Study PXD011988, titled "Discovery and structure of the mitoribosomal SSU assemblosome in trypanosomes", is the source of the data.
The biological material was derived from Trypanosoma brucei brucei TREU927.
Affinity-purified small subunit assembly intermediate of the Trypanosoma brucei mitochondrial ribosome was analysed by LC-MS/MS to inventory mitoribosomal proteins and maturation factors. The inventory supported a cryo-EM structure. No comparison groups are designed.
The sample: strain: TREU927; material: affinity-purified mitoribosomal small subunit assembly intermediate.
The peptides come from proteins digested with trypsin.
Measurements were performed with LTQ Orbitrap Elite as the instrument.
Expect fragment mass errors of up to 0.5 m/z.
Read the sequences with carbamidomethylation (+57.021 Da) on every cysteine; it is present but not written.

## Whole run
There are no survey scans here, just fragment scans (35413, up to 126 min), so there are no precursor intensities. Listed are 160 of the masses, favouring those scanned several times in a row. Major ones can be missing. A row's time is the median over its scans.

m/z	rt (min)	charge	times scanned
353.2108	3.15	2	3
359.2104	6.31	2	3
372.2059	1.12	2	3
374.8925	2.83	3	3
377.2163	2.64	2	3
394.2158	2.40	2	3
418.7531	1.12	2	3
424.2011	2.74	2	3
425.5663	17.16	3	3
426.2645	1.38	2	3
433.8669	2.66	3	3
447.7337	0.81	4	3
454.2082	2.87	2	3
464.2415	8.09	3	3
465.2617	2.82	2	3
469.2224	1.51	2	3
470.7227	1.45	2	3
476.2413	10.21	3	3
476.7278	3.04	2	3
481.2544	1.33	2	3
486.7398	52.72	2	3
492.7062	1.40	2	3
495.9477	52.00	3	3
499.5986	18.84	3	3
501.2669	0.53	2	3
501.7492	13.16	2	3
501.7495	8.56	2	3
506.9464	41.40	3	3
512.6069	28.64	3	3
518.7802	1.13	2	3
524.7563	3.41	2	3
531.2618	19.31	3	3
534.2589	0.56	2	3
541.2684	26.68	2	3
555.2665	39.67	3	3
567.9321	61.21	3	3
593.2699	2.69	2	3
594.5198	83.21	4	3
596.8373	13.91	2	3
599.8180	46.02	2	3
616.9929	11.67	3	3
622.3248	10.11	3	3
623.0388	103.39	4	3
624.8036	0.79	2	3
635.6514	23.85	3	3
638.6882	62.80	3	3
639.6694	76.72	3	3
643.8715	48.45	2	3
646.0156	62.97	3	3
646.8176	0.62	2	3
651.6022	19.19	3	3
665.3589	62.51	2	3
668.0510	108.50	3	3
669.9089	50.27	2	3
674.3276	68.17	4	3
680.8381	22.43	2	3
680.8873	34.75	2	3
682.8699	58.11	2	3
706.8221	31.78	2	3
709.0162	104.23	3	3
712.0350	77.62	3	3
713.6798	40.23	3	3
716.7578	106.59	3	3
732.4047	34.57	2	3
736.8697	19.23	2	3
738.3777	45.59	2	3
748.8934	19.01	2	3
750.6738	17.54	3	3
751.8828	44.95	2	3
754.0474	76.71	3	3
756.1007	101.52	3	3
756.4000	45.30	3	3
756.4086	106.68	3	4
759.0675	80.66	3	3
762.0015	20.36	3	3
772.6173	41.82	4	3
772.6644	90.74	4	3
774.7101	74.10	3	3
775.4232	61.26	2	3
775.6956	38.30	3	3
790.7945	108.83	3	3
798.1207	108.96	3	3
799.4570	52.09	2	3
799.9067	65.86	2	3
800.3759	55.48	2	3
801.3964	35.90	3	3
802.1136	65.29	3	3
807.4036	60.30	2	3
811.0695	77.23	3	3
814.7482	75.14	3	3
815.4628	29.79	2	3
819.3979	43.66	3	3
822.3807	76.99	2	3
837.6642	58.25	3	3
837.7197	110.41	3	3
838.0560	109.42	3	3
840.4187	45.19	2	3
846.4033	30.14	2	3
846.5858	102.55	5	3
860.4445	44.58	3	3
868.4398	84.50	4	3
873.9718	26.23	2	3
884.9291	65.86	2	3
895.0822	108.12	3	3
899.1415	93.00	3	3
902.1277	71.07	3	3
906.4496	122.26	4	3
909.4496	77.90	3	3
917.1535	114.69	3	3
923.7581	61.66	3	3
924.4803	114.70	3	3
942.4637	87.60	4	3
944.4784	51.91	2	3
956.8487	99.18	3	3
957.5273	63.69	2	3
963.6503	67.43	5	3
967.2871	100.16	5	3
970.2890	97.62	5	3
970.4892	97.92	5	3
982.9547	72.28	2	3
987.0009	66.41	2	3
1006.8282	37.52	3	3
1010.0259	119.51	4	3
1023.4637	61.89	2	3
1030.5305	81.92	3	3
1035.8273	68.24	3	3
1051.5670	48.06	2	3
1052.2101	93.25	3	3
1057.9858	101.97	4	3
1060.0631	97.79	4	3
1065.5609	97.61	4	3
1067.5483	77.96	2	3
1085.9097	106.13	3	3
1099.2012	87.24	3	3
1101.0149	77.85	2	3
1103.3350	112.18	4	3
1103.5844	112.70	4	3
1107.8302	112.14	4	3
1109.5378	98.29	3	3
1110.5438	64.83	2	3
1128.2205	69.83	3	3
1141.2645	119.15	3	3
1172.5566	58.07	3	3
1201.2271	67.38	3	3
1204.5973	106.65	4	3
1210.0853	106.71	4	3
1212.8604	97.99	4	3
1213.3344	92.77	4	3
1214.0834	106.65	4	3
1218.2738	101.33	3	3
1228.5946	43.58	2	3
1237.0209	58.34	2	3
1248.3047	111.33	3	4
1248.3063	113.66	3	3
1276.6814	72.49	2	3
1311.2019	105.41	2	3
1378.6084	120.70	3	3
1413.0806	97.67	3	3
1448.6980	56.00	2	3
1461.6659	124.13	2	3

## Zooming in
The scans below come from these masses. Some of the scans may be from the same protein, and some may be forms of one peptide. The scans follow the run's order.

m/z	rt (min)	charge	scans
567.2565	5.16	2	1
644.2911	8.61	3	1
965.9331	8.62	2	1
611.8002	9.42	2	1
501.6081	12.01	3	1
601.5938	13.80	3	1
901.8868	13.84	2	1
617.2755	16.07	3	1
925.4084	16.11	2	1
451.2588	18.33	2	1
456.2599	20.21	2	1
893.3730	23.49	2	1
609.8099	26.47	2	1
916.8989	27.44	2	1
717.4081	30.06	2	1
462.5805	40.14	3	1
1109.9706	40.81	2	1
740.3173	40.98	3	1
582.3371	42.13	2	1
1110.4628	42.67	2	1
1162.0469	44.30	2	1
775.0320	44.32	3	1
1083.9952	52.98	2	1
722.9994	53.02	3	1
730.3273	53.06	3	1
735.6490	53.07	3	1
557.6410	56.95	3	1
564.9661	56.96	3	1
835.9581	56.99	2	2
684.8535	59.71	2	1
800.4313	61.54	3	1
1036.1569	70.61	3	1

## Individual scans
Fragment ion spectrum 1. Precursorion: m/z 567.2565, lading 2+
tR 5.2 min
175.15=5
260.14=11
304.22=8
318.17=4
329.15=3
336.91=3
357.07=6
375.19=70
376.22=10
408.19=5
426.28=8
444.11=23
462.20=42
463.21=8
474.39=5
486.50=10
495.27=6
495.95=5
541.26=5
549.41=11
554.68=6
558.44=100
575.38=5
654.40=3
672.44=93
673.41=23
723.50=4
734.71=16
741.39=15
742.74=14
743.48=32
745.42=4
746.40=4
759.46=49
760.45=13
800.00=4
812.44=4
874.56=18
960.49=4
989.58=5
Call: SGDDSPTVAER
Est. probability: 0.99
Other candidates: none found
Peak identities:
y1	175.15
b3	260.14
y2	304.22
y6^2+	336.91
b4-18	357.07
b4 or y3	375.19
b5-18	444.11
b5	462.20
b5 M+1	463.21
y4	474.39
y9-18^2+	486.50
y9^2+	495.27
b6-18	541.26
precursor-18^2+	558.44
y5	575.38
y6-18	654.40
y6	672.44
y6 M+1	673.41
b8-18	741.39
y7	759.46
y7 M+1	760.45
b9-18	812.44
y8	874.56
y9	989.58

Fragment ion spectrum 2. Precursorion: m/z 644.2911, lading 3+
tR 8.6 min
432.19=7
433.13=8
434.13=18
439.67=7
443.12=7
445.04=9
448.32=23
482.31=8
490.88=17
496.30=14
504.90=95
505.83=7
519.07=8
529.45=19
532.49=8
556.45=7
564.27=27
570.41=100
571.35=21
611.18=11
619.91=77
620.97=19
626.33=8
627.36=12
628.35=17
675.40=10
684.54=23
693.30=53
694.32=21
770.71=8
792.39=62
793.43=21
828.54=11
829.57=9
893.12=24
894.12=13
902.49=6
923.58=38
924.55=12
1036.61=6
Call: KQQHDEELMVECQEK
Est. probability: 0.99
Other candidates: none found
Peak identities:
b7^2+	448.32
b8^2+	504.90
y8^2+	519.07
y4	564.27
b9^2+	570.41
b10^2+	619.91
y5-18 or b11-18^2+	675.40
b11^2+	684.54
y5	693.30
y5 M+1	694.32
y6	792.39
y6 M+1	793.43
b13^2+	828.54
b14^2+ or y14-18^2+	893.12
y7	923.58
y7 M+1	924.55
y8	1036.61

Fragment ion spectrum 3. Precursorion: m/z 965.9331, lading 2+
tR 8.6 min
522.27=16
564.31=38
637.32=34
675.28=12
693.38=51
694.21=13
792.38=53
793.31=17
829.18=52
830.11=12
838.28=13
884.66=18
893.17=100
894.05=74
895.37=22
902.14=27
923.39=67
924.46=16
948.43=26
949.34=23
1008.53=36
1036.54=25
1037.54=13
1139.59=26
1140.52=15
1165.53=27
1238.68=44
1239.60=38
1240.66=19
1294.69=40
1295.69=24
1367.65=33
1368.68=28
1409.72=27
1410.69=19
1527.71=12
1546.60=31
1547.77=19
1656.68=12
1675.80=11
Same neutral mass as scan 2, in a different charge state and at about the same time. Shared peaks include that scan's y4, y5, y6, y7 and y8.
Call: KQQHDEELMVECQEK
Est. probability: 0.99
Other candidates: none found
Peak identities:
b4	522.27
y4	564.31
b5	637.32
y5-18 or b11-18^2+	675.28
y5	693.38
y5 M+1	694.21
y6	792.38
y6 M+1	793.31
b14^2+ or y14-18^2+	893.17
b7	895.37
y14^2+	902.14
y7	923.39
y7 M+1	924.46
b8	1008.53
y8	1036.54
y8 M+1	1037.54
b9	1139.59
b9 M+1	1140.52
y9	1165.53
b10	1238.68
b10 M+1	1239.60
y10	1294.69
y10 M+1	1295.69
b11	1367.65
b11 M+1	1368.68
y11	1409.72
y11 M+1	1410.69
b12	1527.71
y12	1546.60
y12 M+1	1547.77
y13-18	1656.68

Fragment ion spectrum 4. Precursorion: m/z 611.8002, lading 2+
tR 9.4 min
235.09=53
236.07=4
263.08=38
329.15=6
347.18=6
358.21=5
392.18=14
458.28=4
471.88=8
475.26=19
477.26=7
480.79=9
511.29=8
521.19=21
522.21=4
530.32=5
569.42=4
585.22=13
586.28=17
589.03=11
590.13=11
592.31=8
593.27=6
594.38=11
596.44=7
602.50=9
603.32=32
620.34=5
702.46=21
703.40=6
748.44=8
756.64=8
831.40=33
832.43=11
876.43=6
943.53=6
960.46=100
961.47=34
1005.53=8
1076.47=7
Call: YVEEVQQEAK
Est. probability: 0.99
Other candidates: none found
Peak identities:
a2	235.09
b2	263.08
y3-18	329.15
y3	347.18
b3	392.18
y4-17	458.28
y8-18^2+	471.88
y4	475.26
y8^2+	480.79
b4	521.19
b4 M+1	522.21
y9^2+	530.32
y5-18	585.22
y5-17	586.28
a5	592.31
y5	603.32
b5	620.34
y6	702.46
y6 M+1	703.40
b6	748.44
y7	831.40
y7 M+1	832.43
b7	876.43
y8-17	943.53
y8	960.46
y8 M+1	961.47
b8	1005.53
b9	1076.47

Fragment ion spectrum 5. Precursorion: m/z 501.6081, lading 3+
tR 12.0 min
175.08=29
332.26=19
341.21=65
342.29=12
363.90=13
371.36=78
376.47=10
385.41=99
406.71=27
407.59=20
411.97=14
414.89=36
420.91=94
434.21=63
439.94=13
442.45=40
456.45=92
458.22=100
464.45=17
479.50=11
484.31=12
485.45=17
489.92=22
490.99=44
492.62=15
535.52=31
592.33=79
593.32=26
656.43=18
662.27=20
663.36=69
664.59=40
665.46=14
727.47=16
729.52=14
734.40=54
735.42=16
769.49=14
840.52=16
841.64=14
Call: KREELLAASAMQR
Est. probability: 0.99
Other candidates: none found
Peak identities:
y1	175.08
y6^2+	332.26
b6-18^2+	376.47
b6^2+	385.41
b7-18^2+	411.97
b7^2+	420.91
y3	434.21
b8^2+	456.45
b9-18^2+	490.99
b10^2+	535.52
y5	592.33
y5 M+1	593.32
b5	656.43
y6	663.36
y7	734.40
y7 M+1	735.42
b6	769.49
b7	840.52

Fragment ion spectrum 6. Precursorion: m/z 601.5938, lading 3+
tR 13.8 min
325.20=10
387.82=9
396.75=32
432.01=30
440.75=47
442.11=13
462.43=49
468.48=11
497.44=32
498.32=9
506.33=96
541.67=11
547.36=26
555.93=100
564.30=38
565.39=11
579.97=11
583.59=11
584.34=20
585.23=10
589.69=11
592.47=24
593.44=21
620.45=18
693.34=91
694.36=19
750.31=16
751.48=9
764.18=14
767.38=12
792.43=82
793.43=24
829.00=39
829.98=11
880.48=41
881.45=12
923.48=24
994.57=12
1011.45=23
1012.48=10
Relative to scan 2, this peptide measures about 128.09 Da lighter. The peaks in common include scan 2's y4, y5, y6 and y7. Moved by the same mass, divided by the ion's charge: scan 2's b8^2+ to 440.75 (b7^2+ here), b9^2+ to 506.33 (b8^2+ here), b10^2+ to 555.93 (b9^2+ here), b11^2+ to 620.45 (b10^2+ here).
Call: QQHDEELMVECQEK
Est. probability: 0.99
Other candidates: none found
Peak identities:
y6^2+	396.75
b7^2+	440.75
y7^2+	462.43
b8-18^2+	497.44
b8^2+	506.33
b9^2+	555.93
y4	564.30
y4 M+1	565.39
y9^2+	583.59
b10^2+	620.45
y5	693.34
y5 M+1	694.36
b6-17	750.31
b6-17 M+1	751.48
b6	767.38
y6	792.43
y6 M+1	793.43
b13^2+	829.00
b7	880.48
b7 M+1	881.45
y7	923.48
b8	1011.45
b8 M+1	1012.48

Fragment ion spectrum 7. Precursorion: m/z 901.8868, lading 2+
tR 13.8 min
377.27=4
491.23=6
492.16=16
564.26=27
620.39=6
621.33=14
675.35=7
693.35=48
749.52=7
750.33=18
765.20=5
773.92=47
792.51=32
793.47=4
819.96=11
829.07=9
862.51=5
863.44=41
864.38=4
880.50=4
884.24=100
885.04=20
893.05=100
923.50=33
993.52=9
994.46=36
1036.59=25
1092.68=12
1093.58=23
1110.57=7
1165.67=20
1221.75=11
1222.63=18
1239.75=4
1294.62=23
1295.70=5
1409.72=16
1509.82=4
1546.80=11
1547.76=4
Same neutral mass as scan 6, in a different charge state and at about the same time. Recurring here: scan 6's b7, y4, y5, y6 and y7.
Call: QQHDEELMVECQEK
Est. probability: 0.99
Other candidates: none found
Peak identities:
b3-17	377.27
b4-18	491.23
b4-17	492.16
y4	564.26
b5-18	620.39
b5-17	621.33
y5-18	675.35
y5	693.35
b6-18	749.52
b6-17	750.33
y12^2+	773.92
y6	792.51
y6 M+1	793.47
b13-18^2+	819.96
b13^2+ or y13-18^2+	829.07
b7-18	862.51
b7-17	863.44
b7-17 M+1	864.38
b7	880.50
precursor-18^2+	893.05
y7	923.50
b8-18	993.52
b8-17	994.46
y8	1036.59
b9-18	1092.68
b9-17	1093.58
b9	1110.57
y9	1165.67
b10-18	1221.75
b10-17	1222.63
b10	1239.75
y10	1294.62
y10 M+1	1295.70
y11	1409.72
b12-18	1509.82
y12	1546.80
y12 M+1	1547.76

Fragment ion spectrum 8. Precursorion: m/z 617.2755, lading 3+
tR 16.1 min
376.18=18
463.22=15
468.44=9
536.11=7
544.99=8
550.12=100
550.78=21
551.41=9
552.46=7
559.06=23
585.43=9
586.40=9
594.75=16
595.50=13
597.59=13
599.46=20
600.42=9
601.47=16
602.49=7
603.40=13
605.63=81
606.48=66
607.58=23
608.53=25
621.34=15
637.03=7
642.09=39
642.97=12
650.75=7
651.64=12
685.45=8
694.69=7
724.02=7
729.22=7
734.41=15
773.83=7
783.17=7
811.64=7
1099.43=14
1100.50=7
Call: QTNPHMDEYLASSNSR
Est. probability: 0.90
Other candidates: none found
Peak identities:
y3	376.18
y4	463.22
y5	550.12
b9^2+	559.06
y6	621.34
y11^2+	637.03
b11^2+	650.75
b12-18^2+	685.45
y7	734.41
b9-17	1099.43
b9-17 M+1	1100.50

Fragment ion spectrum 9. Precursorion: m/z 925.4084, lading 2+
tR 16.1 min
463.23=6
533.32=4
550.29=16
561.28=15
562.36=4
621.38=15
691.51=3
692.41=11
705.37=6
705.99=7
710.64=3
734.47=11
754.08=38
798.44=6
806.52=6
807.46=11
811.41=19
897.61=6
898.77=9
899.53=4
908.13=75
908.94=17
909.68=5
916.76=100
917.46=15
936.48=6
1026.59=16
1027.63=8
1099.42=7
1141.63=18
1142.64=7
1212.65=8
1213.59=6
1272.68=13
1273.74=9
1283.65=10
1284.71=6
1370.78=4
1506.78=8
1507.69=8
Same neutral mass as scan 8, at another charge and at about the same time. Shared peaks include scan 8's y4, y6 and y7.
Call: QTNPHMDEYLASSNSR
Est. probability: 0.99
Other candidates: none found
Peak identities:
y4	463.23
y5-17	533.32
y5 or a5	550.29
b5-17	561.28
b5-17 M+1	562.36
y6	621.38
b6-18	691.51
b6-17	692.41
y12^2+	705.37
y7	734.47
y13^2+	754.08
b7-18	806.52
b7-17	807.46
y8	897.61
precursor-18^2+	916.76
b8-17	936.48
y9	1026.59
y9 M+1	1027.63
b9-17	1099.42
y10	1141.63
y10 M+1	1142.64
b10-17	1212.65
b10-17 M+1	1213.59
y11	1272.68
y11 M+1	1273.74
b11-17	1283.65
b11-17 M+1	1284.71
b12-17	1370.78
y13	1506.78
y13 M+1	1507.69

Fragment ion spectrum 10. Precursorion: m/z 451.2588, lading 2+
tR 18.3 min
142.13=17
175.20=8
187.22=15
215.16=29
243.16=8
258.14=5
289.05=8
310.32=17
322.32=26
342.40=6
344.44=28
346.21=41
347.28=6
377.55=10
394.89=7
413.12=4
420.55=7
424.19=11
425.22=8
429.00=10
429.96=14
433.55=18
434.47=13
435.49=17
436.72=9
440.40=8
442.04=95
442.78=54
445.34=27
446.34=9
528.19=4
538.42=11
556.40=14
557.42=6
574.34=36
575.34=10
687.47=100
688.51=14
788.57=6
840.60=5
Call: LTLEVGNR
Est. probability: 0.99
Other candidates: none found
Peak identities:
y1	175.20
a2	187.22
b2	215.16
b3-18	310.32
y6^2+	344.44
y3	346.21
y7^2+	394.89
precursor-18^2+	442.04
y4	445.34
y4 M+1	446.34
b5-18	538.42
b5	556.40
b5 M+1	557.42
y5	574.34
y5 M+1	575.34
y6	687.47
y6 M+1	688.51
y7	788.57

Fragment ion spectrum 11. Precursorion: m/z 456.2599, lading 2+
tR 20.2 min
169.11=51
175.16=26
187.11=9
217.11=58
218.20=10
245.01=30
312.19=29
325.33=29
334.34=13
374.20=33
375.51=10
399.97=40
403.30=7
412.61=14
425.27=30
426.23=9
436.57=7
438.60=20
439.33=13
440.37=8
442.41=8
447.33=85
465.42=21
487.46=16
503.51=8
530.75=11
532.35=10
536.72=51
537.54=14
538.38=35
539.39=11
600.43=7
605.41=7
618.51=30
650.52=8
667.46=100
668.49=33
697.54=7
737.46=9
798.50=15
Call: LMELLHR
Est. probability: 0.99
Other candidates: none found
Peak identities:
y1	175.16
a2	217.11
y2	312.19
y5-18^2+	325.33
y5^2+	334.34
b3	374.20
y6^2+	399.97
y3	425.27
y3 M+1	426.23
precursor-18^2+	447.33
y4	538.38
y4 M+1	539.39
b5	600.43
y5-17	650.52
y5	667.46
y5 M+1	668.49
b6	737.46
y6	798.50

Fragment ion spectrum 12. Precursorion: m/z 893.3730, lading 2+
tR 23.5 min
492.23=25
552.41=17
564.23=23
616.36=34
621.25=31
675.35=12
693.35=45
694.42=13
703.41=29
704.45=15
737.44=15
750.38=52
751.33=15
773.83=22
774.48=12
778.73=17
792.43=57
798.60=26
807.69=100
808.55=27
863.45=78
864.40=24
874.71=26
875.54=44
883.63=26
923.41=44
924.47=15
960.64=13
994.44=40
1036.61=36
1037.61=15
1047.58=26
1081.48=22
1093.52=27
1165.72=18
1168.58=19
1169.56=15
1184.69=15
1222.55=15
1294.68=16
Against scan 7, the neutral mass is about 17.03 Da lighter. Recurring here: scan 7's y4, y5, y6, y7, y8, y9, y10 and y12^2+. Moved by the same mass: that scan's b7 to 863.45, b9 to 1093.52, b10 to 1222.55.
Call: (pyro)-QQHDEELMVECQEK
Est. probability: 0.99
Other candidates: none found
Peak identities:
b4	492.23
y4	564.23
b5	621.25
y5-18	675.35
y5	693.35
y5 M+1	694.42
b6	750.38
b6 M+1	751.33
y12^2+	773.83
y6	792.43
b7	863.45
b7 M+1	864.40
y7	923.41
y7 M+1	924.47
b8	994.44
y8	1036.61
y8 M+1	1037.61
b9	1093.52
y9	1165.72
b10	1222.55
y10	1294.68

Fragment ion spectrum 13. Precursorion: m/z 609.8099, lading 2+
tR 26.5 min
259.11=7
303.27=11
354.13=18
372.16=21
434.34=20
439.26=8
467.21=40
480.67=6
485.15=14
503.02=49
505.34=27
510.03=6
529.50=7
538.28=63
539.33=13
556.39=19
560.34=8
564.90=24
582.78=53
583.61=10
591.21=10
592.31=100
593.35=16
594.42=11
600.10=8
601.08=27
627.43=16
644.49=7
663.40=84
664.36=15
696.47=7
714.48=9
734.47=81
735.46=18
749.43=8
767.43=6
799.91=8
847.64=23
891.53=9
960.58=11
Compared with scan 5, this peptide measures about 284.20 Da lighter. The peaks in common include that scan's y3, y5, y6 and y7. Moved by the same mass: that scan's b5 to 372.16 (b3 here), b7 to 556.39 (b5 here).
Call: EELLAASAMQR
Est. probability: 0.99
Other candidates: none found
Peak identities:
b2	259.11
y2	303.27
b3	372.16
y3	434.34
y4	505.34
b5-18	538.28
b5-18 M+1	539.33
b5	556.39
y5	592.31
y5 M+1	593.35
precursor-18^2+	601.08
b6	627.43
y6	663.40
y6 M+1	664.36
b7-18	696.47
b7	714.48
y7	734.47
y7 M+1	735.46
b8-18	767.43
y8	847.64
y9	960.58

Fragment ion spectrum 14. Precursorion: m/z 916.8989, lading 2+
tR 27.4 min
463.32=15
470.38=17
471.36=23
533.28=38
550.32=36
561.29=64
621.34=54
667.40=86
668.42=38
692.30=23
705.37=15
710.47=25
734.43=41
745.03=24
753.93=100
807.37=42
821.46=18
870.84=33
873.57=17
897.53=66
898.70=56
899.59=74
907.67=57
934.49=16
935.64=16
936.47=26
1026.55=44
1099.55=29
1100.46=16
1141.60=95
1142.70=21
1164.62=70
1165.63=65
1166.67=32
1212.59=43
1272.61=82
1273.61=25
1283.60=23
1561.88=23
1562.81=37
Against scan 9, the neutral mass is about 17.02 Da lighter. The peaks in common include scan 9's y6, y7, y8, y9, y10, y11, y12^2+ and y13^2+.
Call: (pyro)-QTNPHMDEYLASSNSR
Est. probability: 0.99
Other candidates: none found
Peak identities:
y4	463.32
a5 or y5-17	533.28
y5	550.32
b5	561.29
y6	621.34
b6	692.30
y12^2+	705.37
y7	734.43
y13-18^2+	745.03
y13^2+	753.93
b7	807.37
y8	897.53
precursor-18^2+	907.67
b8	936.47
y9	1026.55
b9	1099.55
b9 M+1	1100.46
y10	1141.60
y10 M+1	1142.70
b10	1212.59
y11	1272.61
y11 M+1	1273.61
b11	1283.60

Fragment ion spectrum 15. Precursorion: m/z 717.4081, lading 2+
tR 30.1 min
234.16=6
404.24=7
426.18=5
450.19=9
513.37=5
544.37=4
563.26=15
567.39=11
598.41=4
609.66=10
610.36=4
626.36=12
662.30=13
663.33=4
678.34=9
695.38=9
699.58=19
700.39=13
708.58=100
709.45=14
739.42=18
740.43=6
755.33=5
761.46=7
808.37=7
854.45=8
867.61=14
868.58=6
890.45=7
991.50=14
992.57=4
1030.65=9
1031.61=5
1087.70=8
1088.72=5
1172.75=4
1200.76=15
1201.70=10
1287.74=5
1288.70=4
Call: NRELLIQYGLSK
Est. probability: 0.99
Other candidates: none found
Peak identities:
y2	234.16
y4	404.24
b4	513.37
b9^2+	544.37
y5	567.39
a5	598.41
b5	626.36
y6-17	678.34
y6	695.38
precursor-18^2+	708.58
b6	739.42
b6 M+1	740.43
y7	808.37
b7	867.61
b7 M+1	868.58
b8	1030.65
b8 M+1	1031.61
b9	1087.70
b9 M+1	1088.72
a10	1172.75
b10	1200.76
b10 M+1	1201.70
b11	1287.74
b11 M+1	1288.70

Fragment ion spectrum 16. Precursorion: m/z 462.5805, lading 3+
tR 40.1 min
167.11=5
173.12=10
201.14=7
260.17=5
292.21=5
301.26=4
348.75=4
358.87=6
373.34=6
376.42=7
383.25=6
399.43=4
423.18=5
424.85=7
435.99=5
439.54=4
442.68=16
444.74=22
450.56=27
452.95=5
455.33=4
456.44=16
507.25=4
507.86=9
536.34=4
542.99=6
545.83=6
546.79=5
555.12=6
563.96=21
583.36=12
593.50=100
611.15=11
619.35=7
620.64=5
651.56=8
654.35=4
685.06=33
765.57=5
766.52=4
Call: QMLESTLWHLK
Est. probability: 0.99
Other candidates: none found
Peak identities:
y5^2+	348.75
b3	373.34
y6^2+	399.43
y7^2+	442.68
y8^2+	507.25
b9^2+ or y9^2+	563.96
y4	583.36

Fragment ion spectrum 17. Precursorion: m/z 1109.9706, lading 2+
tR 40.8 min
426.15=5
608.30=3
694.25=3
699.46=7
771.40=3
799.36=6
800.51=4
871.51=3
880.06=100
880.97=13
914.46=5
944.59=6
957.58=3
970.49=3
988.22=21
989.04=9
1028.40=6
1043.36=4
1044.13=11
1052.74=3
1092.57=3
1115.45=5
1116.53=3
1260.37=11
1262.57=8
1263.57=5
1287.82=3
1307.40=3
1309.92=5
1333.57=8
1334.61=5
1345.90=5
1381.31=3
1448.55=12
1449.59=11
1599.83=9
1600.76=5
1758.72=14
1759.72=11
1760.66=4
Call: TMVEPGGVDAFSNDCTYAER
Est. probability: 0.90
Other candidates: none found
Peak identities:
b8	771.40
y6	799.36
y6 M+1	800.51
y16^2+	880.06
y7	914.46
y17^2+	944.59
b10	957.58
y8	1028.40
y9	1115.45
y9 M+1	1116.53
y10	1262.57
y10 M+1	1263.57
y11	1333.57
y11 M+1	1334.61
y12	1448.55
y12 M+1	1449.59
y16	1758.72
y16 M+1	1759.72

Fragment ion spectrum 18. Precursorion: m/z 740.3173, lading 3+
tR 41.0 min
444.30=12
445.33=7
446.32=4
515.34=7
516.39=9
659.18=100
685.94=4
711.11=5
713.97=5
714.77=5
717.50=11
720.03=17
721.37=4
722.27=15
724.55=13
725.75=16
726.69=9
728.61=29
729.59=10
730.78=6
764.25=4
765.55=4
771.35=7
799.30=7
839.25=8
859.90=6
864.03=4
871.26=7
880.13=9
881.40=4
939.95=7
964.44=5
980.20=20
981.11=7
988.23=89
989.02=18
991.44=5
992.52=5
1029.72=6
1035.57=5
The same neutral mass as scan 17, in a different charge state and at about the same time. The peaks in common include scan 17's b8, y6 and y16^2+.
Call: TMVEPGGVDAFSNDCTYAER
Est. probability: 0.60
Other candidates: none found
Peak identities:
y12^2+	724.55
b8	771.35
y6	799.30
y16^2+	880.13

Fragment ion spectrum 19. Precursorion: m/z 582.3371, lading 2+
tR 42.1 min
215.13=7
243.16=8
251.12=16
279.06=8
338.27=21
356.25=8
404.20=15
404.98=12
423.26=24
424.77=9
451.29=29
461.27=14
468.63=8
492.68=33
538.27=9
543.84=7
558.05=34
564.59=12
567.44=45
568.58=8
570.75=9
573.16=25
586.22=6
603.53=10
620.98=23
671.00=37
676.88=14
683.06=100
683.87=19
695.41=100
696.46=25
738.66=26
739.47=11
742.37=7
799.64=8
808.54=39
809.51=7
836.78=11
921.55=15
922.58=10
Against scan 15, this peptide measures about 270.14 Da lighter. The peaks in common include scan 15's y4, y5, y6 and y7. Moved by the same mass: scan 15's b4 to 243.16 (b2 here), b5 to 356.25 (b3 here).
Call: ELLIQYGLSK
Est. probability: 0.99
Other candidates: none found
Peak identities:
a2	215.13
b2	243.16
b3-18	338.27
b3	356.25
y4	404.20
b4-18	451.29
y8^2+	461.27
y5	567.44
y5 M+1	568.58
y6	695.41
y6 M+1	696.46
b6-18	742.37
y7	808.54
y7 M+1	809.51
y8	921.55
y8 M+1	922.58

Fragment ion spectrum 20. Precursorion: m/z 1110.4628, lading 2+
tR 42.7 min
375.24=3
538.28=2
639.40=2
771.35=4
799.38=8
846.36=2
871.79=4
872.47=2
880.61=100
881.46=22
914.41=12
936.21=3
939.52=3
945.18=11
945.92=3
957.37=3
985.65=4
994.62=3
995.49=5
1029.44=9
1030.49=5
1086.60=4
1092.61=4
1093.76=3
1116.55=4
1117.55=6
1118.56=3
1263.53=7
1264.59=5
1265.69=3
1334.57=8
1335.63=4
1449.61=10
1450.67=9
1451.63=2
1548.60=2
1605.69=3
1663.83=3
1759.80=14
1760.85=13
Relative to scan 17, the neutral mass is about 0.98 Da heavier. Recurring here: scan 17's b8, b10, y6 and y7.
Call: TMVEPGGVDAFSN(deam)DCTYAER
Est. probability: 0.99
Other candidates: none found
Peak identities:
y3	375.24
y4	538.28
y5	639.40
b8	771.35
y6	799.38
y16^2+	880.61
y7	914.41
b10-18	939.52
y17^2+	945.18
b10	957.37
y18^2+	994.62
y8	1029.44
y8 M+1	1030.49
b11-18	1086.60
y9	1116.55
y10	1263.53
y10 M+1	1264.59
y11	1334.57
y11 M+1	1335.63
y12	1449.61
y12 M+1	1450.67
y13	1548.60
y14	1605.69
y16	1759.80
y16 M+1	1760.85

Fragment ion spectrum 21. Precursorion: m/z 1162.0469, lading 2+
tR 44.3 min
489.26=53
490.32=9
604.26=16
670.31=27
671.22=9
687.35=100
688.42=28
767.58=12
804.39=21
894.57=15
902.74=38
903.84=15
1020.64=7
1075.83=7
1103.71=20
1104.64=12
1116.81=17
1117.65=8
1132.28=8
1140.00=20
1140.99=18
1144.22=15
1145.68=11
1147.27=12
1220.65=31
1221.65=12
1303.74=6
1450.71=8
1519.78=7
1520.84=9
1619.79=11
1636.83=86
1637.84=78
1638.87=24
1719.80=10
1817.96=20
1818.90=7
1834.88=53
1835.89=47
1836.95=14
Call: RAACIDSVTESISEAEDATAAR
Est. probability: 0.90
Other candidates: none found
Peak identities:
y5	489.26
y5 M+1	490.32
y6	604.26
b6-17	670.31
b6-17 M+1	671.22
b6	687.35
b6 M+1	688.42
y8	804.39
y10	1020.64
b10	1103.71
b10 M+1	1104.64
y12	1220.65
y12 M+1	1221.65
b12	1303.74
y14	1450.71
b14	1519.78
y16-17	1619.79
y16	1636.83
y16 M+1	1637.84
b16	1719.80
b17	1834.88
b17 M+1	1835.89

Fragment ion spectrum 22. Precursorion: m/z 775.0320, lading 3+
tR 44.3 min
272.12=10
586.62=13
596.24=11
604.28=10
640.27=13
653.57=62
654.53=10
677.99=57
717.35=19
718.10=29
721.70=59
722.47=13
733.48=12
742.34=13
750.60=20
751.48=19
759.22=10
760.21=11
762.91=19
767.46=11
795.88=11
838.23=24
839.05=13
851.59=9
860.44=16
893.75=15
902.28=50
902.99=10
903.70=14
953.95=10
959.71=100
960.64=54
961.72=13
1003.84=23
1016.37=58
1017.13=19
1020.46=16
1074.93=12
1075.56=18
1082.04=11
Call: RAACIDSVTESISEAEDATAAR
Est. probability: 0.90
Other candidates: none found
Peak identities:
b11^2+	596.24
y6	604.28
y7	733.48
b14^2+	760.21
b15^2+	795.88
b16-18^2+	851.59
b16^2+	860.44
b19^2+ or y19-18^2+	1003.84
y10	1020.46
b21^2+ or y21-18^2+	1074.93

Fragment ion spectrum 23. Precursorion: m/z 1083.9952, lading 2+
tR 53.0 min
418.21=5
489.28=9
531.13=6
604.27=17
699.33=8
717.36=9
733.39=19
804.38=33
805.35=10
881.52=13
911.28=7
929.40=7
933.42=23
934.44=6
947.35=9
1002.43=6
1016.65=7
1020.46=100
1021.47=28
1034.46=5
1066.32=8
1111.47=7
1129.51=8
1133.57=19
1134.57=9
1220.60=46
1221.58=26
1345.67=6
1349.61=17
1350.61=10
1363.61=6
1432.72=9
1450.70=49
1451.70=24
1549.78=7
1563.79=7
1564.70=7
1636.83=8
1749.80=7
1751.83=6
Compared with scan 22, the neutral mass is about 156.10 Da lighter. Shared peaks include that scan's y6, y7 and y10.
Call: AACIDSVTESISEAEDATAAR
Est. probability: 0.99
Other candidates: none found
Peak identities:
y4	418.21
y5	489.28
b5	531.13
y6	604.27
b7-18	699.33
b7	717.36
y7	733.39
y8	804.38
y8 M+1	805.35
b9-18	929.40
y9	933.42
y9 M+1	934.44
b9	947.35
y10-18	1002.43
y10	1020.46
y10 M+1	1021.47
b10	1034.46
b11-18	1129.51
y11	1133.57
y11 M+1	1134.57
y12	1220.60
y12 M+1	1221.58
b13-18	1345.67
y13	1349.61
y13 M+1	1350.61
b13	1363.61
y14-18	1432.72
y14	1450.70
y14 M+1	1451.70
y15	1549.78
b15	1563.79
b15 M+1	1564.70
y16	1636.83
b17	1749.80
y17	1751.83

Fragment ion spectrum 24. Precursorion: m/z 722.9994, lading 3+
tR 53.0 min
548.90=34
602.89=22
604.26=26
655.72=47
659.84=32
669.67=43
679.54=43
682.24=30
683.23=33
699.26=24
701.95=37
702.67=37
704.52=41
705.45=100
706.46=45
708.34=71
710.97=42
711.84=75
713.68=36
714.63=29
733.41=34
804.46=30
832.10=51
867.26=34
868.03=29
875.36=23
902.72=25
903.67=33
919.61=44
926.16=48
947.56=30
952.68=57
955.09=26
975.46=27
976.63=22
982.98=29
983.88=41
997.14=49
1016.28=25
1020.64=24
Same neutral mass as scan 23, in a different charge state and at about the same time. Recurring here: that scan's b9, y6, y7, y8 and y10.
Call: AACIDSVTESISEAEDATAAR
Est. probability: 0.90
Other candidates: none found
Peak identities:
y6	604.26
b13^2+	682.24
b7-18	699.26
y7	733.41
y8	804.46
b17^2+	875.36
b18^2+	926.16
b9	947.56
b20^2+	997.14
y10	1020.64

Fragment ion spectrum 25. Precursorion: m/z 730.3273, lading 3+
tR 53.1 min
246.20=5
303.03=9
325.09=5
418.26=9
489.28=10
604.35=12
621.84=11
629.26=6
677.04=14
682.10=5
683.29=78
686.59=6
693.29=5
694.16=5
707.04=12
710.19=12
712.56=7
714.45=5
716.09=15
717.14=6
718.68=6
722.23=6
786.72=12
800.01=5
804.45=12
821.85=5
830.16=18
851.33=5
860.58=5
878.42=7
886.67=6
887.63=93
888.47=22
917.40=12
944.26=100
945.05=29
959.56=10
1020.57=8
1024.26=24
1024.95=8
Against scan 24, this peptide measures about 21.98 Da heavier. Recurring here: scan 24's y6, y8 and y10. Shifted by that mass, divided by the ion's charge: that scan's b13^2+ to 693.29.
Call: AACIDSVTESISEAEDATAAR with a sodium ion in place of a proton (+21.982 Da) (unlocalised)
Est. probability: 0.90
Other candidates: none found
Peak identities:
y2	246.20
b3 or y6^2+	303.03
y4	418.26
y5	489.28
y6	604.35
y13^2+	686.59
b13^2+	693.29
y15^2+	786.72
y8	804.45
y16^2+	830.16
y17^2+	887.63
y18^2+	944.26
y10	1020.57
y19^2+	1024.26

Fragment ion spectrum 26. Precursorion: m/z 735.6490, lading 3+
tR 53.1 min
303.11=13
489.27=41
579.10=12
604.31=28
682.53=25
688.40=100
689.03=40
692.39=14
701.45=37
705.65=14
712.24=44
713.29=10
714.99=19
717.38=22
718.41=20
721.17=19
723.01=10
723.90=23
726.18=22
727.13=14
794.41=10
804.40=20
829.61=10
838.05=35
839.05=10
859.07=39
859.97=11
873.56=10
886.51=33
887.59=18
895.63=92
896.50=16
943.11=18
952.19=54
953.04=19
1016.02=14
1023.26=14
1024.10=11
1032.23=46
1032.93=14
Call: AACIDSVTESISEAEDATAAR with a calcium ion in place of two protons (+37.947 Da); the site is not settled
Est. probability: 0.40
Other candidates: none found
Peak identities:
b3	303.11
y5	489.27
y6	604.31
b13-18^2+	692.39
b13^2+	701.45
b7	717.38
y15^2+	794.41
y8	804.40
y16^2+	838.05
b16^2+	859.07
y17^2+	895.63
y18-18^2+	943.11
y18^2+	952.19
b20^2+	1016.02
y19^2+	1032.23

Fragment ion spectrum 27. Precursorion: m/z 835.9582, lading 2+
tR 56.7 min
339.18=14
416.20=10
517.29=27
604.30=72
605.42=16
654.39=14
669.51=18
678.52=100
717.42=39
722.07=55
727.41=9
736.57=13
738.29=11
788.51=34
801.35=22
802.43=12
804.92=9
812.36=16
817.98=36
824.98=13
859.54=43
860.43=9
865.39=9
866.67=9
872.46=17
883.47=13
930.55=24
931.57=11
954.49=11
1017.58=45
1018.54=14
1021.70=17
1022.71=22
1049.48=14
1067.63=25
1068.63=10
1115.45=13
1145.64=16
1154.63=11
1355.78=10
Call: DLSPLQSAAALSTLQR
Est. probability: 0.99
Other candidates: none found
Peak identities:
y3	416.20
y4	517.29
y5	604.30
y5 M+1	605.42
b6	654.39
y13-18^2+	669.51
y13^2+	678.52
y6	717.42
y14^2+	722.07
y7	788.51
b8	812.36
y8	859.54
y8 M+1	860.43
b9-18	865.39
b9	883.47
y9	930.55
y9 M+1	931.57
b10	954.49
y10	1017.58
y10 M+1	1018.54
b11-18	1049.48
b11	1067.63
b11 M+1	1068.63
y11	1145.64
b12	1154.63
y13	1355.78

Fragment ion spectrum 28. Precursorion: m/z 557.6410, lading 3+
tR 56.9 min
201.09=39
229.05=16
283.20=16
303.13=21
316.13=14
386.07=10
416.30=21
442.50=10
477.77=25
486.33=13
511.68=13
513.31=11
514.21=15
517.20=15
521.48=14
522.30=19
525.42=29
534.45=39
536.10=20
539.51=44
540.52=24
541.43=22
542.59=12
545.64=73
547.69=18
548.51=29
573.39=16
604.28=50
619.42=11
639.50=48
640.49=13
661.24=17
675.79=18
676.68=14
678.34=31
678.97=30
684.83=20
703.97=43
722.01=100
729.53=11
Same neutral mass as scan 27, at another charge and at about the same time. The peaks in common include scan 27's y3, y4, y5, y13^2+ and y14^2+.
Call: DLSPLQSAAALSTLQR
Est. probability: 0.90
Other candidates: none found
Peak identities:
a2	201.09
b2	229.05
y2	303.13
b3	316.13
y3	416.30
b9^2+	442.50
b10^2+	477.77
y4	517.20
b11-18^2+	525.42
b11^2+	534.45
y11^2+	573.39
y5	604.28
b13-18^2+	619.42
y13^2+	678.34
b14^2+	684.83
y14^2+	722.01

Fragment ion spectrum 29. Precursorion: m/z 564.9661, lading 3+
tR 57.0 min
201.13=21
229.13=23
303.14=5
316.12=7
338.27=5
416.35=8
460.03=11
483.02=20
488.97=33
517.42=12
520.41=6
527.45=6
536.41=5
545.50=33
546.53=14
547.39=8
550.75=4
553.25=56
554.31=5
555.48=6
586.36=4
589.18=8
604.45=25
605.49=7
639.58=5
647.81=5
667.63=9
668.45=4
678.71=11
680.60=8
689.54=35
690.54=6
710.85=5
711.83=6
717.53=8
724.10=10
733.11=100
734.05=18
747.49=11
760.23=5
Call: no confident match

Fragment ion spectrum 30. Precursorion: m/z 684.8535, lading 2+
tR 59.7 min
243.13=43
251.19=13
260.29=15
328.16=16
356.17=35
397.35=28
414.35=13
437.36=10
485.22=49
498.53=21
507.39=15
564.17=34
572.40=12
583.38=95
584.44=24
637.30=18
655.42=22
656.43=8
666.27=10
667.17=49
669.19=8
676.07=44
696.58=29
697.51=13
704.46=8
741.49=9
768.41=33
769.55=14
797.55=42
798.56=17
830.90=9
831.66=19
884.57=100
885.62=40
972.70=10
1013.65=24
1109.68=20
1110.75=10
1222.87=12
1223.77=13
Compared with scan 16, the neutral mass is about 17.03 Da lighter. Recurring here: scan 16's y4 and y8^2+. Moved by the same mass: that scan's b3 to 356.17.
Call: (pyro)-QMLESTLWHLK
Est. probability: 0.99
Other candidates: none found
Peak identities:
b2	243.13
y2	260.29
a3	328.16
b3	356.17
y3	397.35
b4	485.22
y8-18^2+	498.53
y8^2+	507.39
y9^2+	564.17
b5	572.40
y4	583.38
y4 M+1	584.44
b6-18	655.42
precursor-18^2+	676.07
y5	696.58
y5 M+1	697.51
b7-18	768.41
b7-18 M+1	769.55
y6	797.55
y6 M+1	798.56
y7	884.57
y7 M+1	885.62
y8	1013.65
b9 or y9-17	1109.68

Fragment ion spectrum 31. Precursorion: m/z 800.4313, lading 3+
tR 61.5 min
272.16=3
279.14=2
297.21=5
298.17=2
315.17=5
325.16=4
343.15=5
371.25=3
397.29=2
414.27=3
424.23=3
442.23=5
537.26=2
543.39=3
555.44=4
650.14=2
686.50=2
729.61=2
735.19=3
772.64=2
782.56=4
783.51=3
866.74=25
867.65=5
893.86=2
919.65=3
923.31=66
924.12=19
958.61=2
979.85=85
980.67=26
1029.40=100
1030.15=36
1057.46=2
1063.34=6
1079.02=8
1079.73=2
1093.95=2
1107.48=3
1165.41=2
Call: AN(deam)GVVIINCSLTSEQLRPWLK
Est. probability: 0.75
Other candidates: none found
Peak identities:
y4^2+	272.16
a4	315.17
b4-18	325.16
b4	343.15
b5-18	424.23
b5	442.23
b6-18	537.26
y4	543.39
b6	555.44
y12^2+	729.61
b8	782.56
y14^2+	866.74
y15^2+	923.31
y16^2+	979.85
y17^2+ or b10	1029.40
y18^2+	1079.02
y19^2+	1107.48

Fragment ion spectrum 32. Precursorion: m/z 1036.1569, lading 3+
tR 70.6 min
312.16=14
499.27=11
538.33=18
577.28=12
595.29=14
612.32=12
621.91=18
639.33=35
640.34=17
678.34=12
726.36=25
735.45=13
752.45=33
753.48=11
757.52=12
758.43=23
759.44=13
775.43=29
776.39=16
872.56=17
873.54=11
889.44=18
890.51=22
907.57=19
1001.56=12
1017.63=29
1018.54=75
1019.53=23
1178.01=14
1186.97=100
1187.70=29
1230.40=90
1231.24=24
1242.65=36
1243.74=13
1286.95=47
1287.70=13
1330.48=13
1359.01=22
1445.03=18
Call: SMGDGSLSPTIIQSTFELPSNFAPSDN(deam)HR
Est. probability: 0.80
Other candidates: none found
Peak identities:
y2	312.16
y5-17	612.32
y11^2+	621.91
y12^2+	678.34
y6	726.36
b8	735.45
a11	1018.54
y21^2+	1186.97
y22^2+	1230.40
y11	1242.65
y11 M+1	1243.74
y23^2+	1286.95
b13	1287.70
y24^2+	1330.48
y25^2+	1359.01
y27^2+	1445.03

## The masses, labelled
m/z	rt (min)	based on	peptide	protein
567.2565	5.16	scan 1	SGDDSPTVAER	DUF4460 domain-containing protein (Q38FQ8)
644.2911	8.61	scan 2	KQQHDEELMVECQEK	DUF4460 domain-containing protein (Q38FQ8)
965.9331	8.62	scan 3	KQQHDEELMVECQEK	DUF4460 domain-containing protein (Q38FQ8)
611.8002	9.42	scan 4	YVEEVQQEAK	DUF4460 domain-containing protein (Q38FQ8)
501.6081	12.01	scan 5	KREELLAASAMQR	DUF4460 domain-containing protein (Q38FQ8)
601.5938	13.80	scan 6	QQHDEELMVECQEK	DUF4460 domain-containing protein (Q38FQ8)
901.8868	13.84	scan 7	QQHDEELMVECQEK	DUF4460 domain-containing protein (Q38FQ8)
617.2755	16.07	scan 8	QTNPHMDEYLASSNSR	DUF4460 domain-containing protein (Q38FQ8)
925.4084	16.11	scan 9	QTNPHMDEYLASSNSR	DUF4460 domain-containing protein (Q38FQ8)
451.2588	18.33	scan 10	LTLEVGNR	DUF4460 domain-containing protein (Q38FQ8)
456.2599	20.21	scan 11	LMELLHR	DUF4460 domain-containing protein (Q38FQ8)
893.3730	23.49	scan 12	(pyro)-QQHDEELMVECQEK	DUF4460 domain-containing protein (Q38FQ8)
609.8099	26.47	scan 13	EELLAASAMQR	DUF4460 domain-containing protein (Q38FQ8)
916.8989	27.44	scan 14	(pyro)-QTNPHMDEYLASSNSR	DUF4460 domain-containing protein (Q38FQ8)
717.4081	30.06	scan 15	NRELLIQYGLSK	DUF4460 domain-containing protein (Q38FQ8)
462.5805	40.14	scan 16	QMLESTLWHLK	DUF4460 domain-containing protein (Q38FQ8)
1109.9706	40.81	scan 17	TMVEPGGVDAFSNDCTYAER	DUF4460 domain-containing protein (Q38FQ8)
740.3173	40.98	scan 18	TMVEPGGVDAFSNDCTYAER (uncertain)	DUF4460 domain-containing protein (Q38FQ8), if the peptide is right
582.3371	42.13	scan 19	ELLIQYGLSK	DUF4460 domain-containing protein (Q38FQ8)
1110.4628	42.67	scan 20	TMVEPGGVDAFSN(deam)DCTYAER	DUF4460 domain-containing protein (Q38FQ8)
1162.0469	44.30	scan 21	RAACIDSVTESISEAEDATAAR	DUF4460 domain-containing protein (Q38FQ8)
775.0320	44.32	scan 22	RAACIDSVTESISEAEDATAAR	DUF4460 domain-containing protein (Q38FQ8)
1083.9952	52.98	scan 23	AACIDSVTESISEAEDATAAR	DUF4460 domain-containing protein (Q38FQ8)
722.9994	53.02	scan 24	AACIDSVTESISEAEDATAAR	DUF4460 domain-containing protein (Q38FQ8)
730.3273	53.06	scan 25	AACIDSVTESISEAEDATAAR plus a sodium ion in place of a proton (+21.982 Da), site not determined	DUF4460 domain-containing protein (Q38FQ8)
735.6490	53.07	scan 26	AACIDSVTESISEAEDATAAR and a calcium ion in place of two protons (+37.947 Da), position not fixed by the fragments (only a guess)	DUF4460 domain-containing protein (Q38FQ8), if the peptide is right
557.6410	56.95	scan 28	DLSPLQSAAALSTLQR	DUF4460 domain-containing protein (Q38FQ8)
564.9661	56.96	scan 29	unknown	-
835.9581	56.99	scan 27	DLSPLQSAAALSTLQR	DUF4460 domain-containing protein (Q38FQ8)
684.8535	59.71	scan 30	(pyro)-QMLESTLWHLK	DUF4460 domain-containing protein (Q38FQ8)
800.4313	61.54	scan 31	AN(deam)GVVIINCSLTSEQLRPWLK (uncertain)	DUF4460 domain-containing protein (Q38FQ8), if the peptide is right
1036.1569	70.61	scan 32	SMGDGSLSPTIIQSTFELPSNFAPSDN(deam)HR (uncertain)	DUF4460 domain-containing protein (Q38FQ8), if the peptide is right

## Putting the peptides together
- Scans 1, 2, 3, 4, 5, 6, 7, 8, 9, 10, 11, 12, 13, 14, 15, 16, 17, 19, 20, 21, 22, 23, 24, 25, 27, 28 and 30: 16 peptides of DUF4460 domain-containing protein (Tb09.160.1280, Q38FQ8). These scans cover residues 136-157, 216-231, 325-351, 394-404, 408-427, 480-489, 492-504, 512-526, 530-540 and 547-562 of its 676 residues. Scans 18, 26, 31 and 32 may belong here too.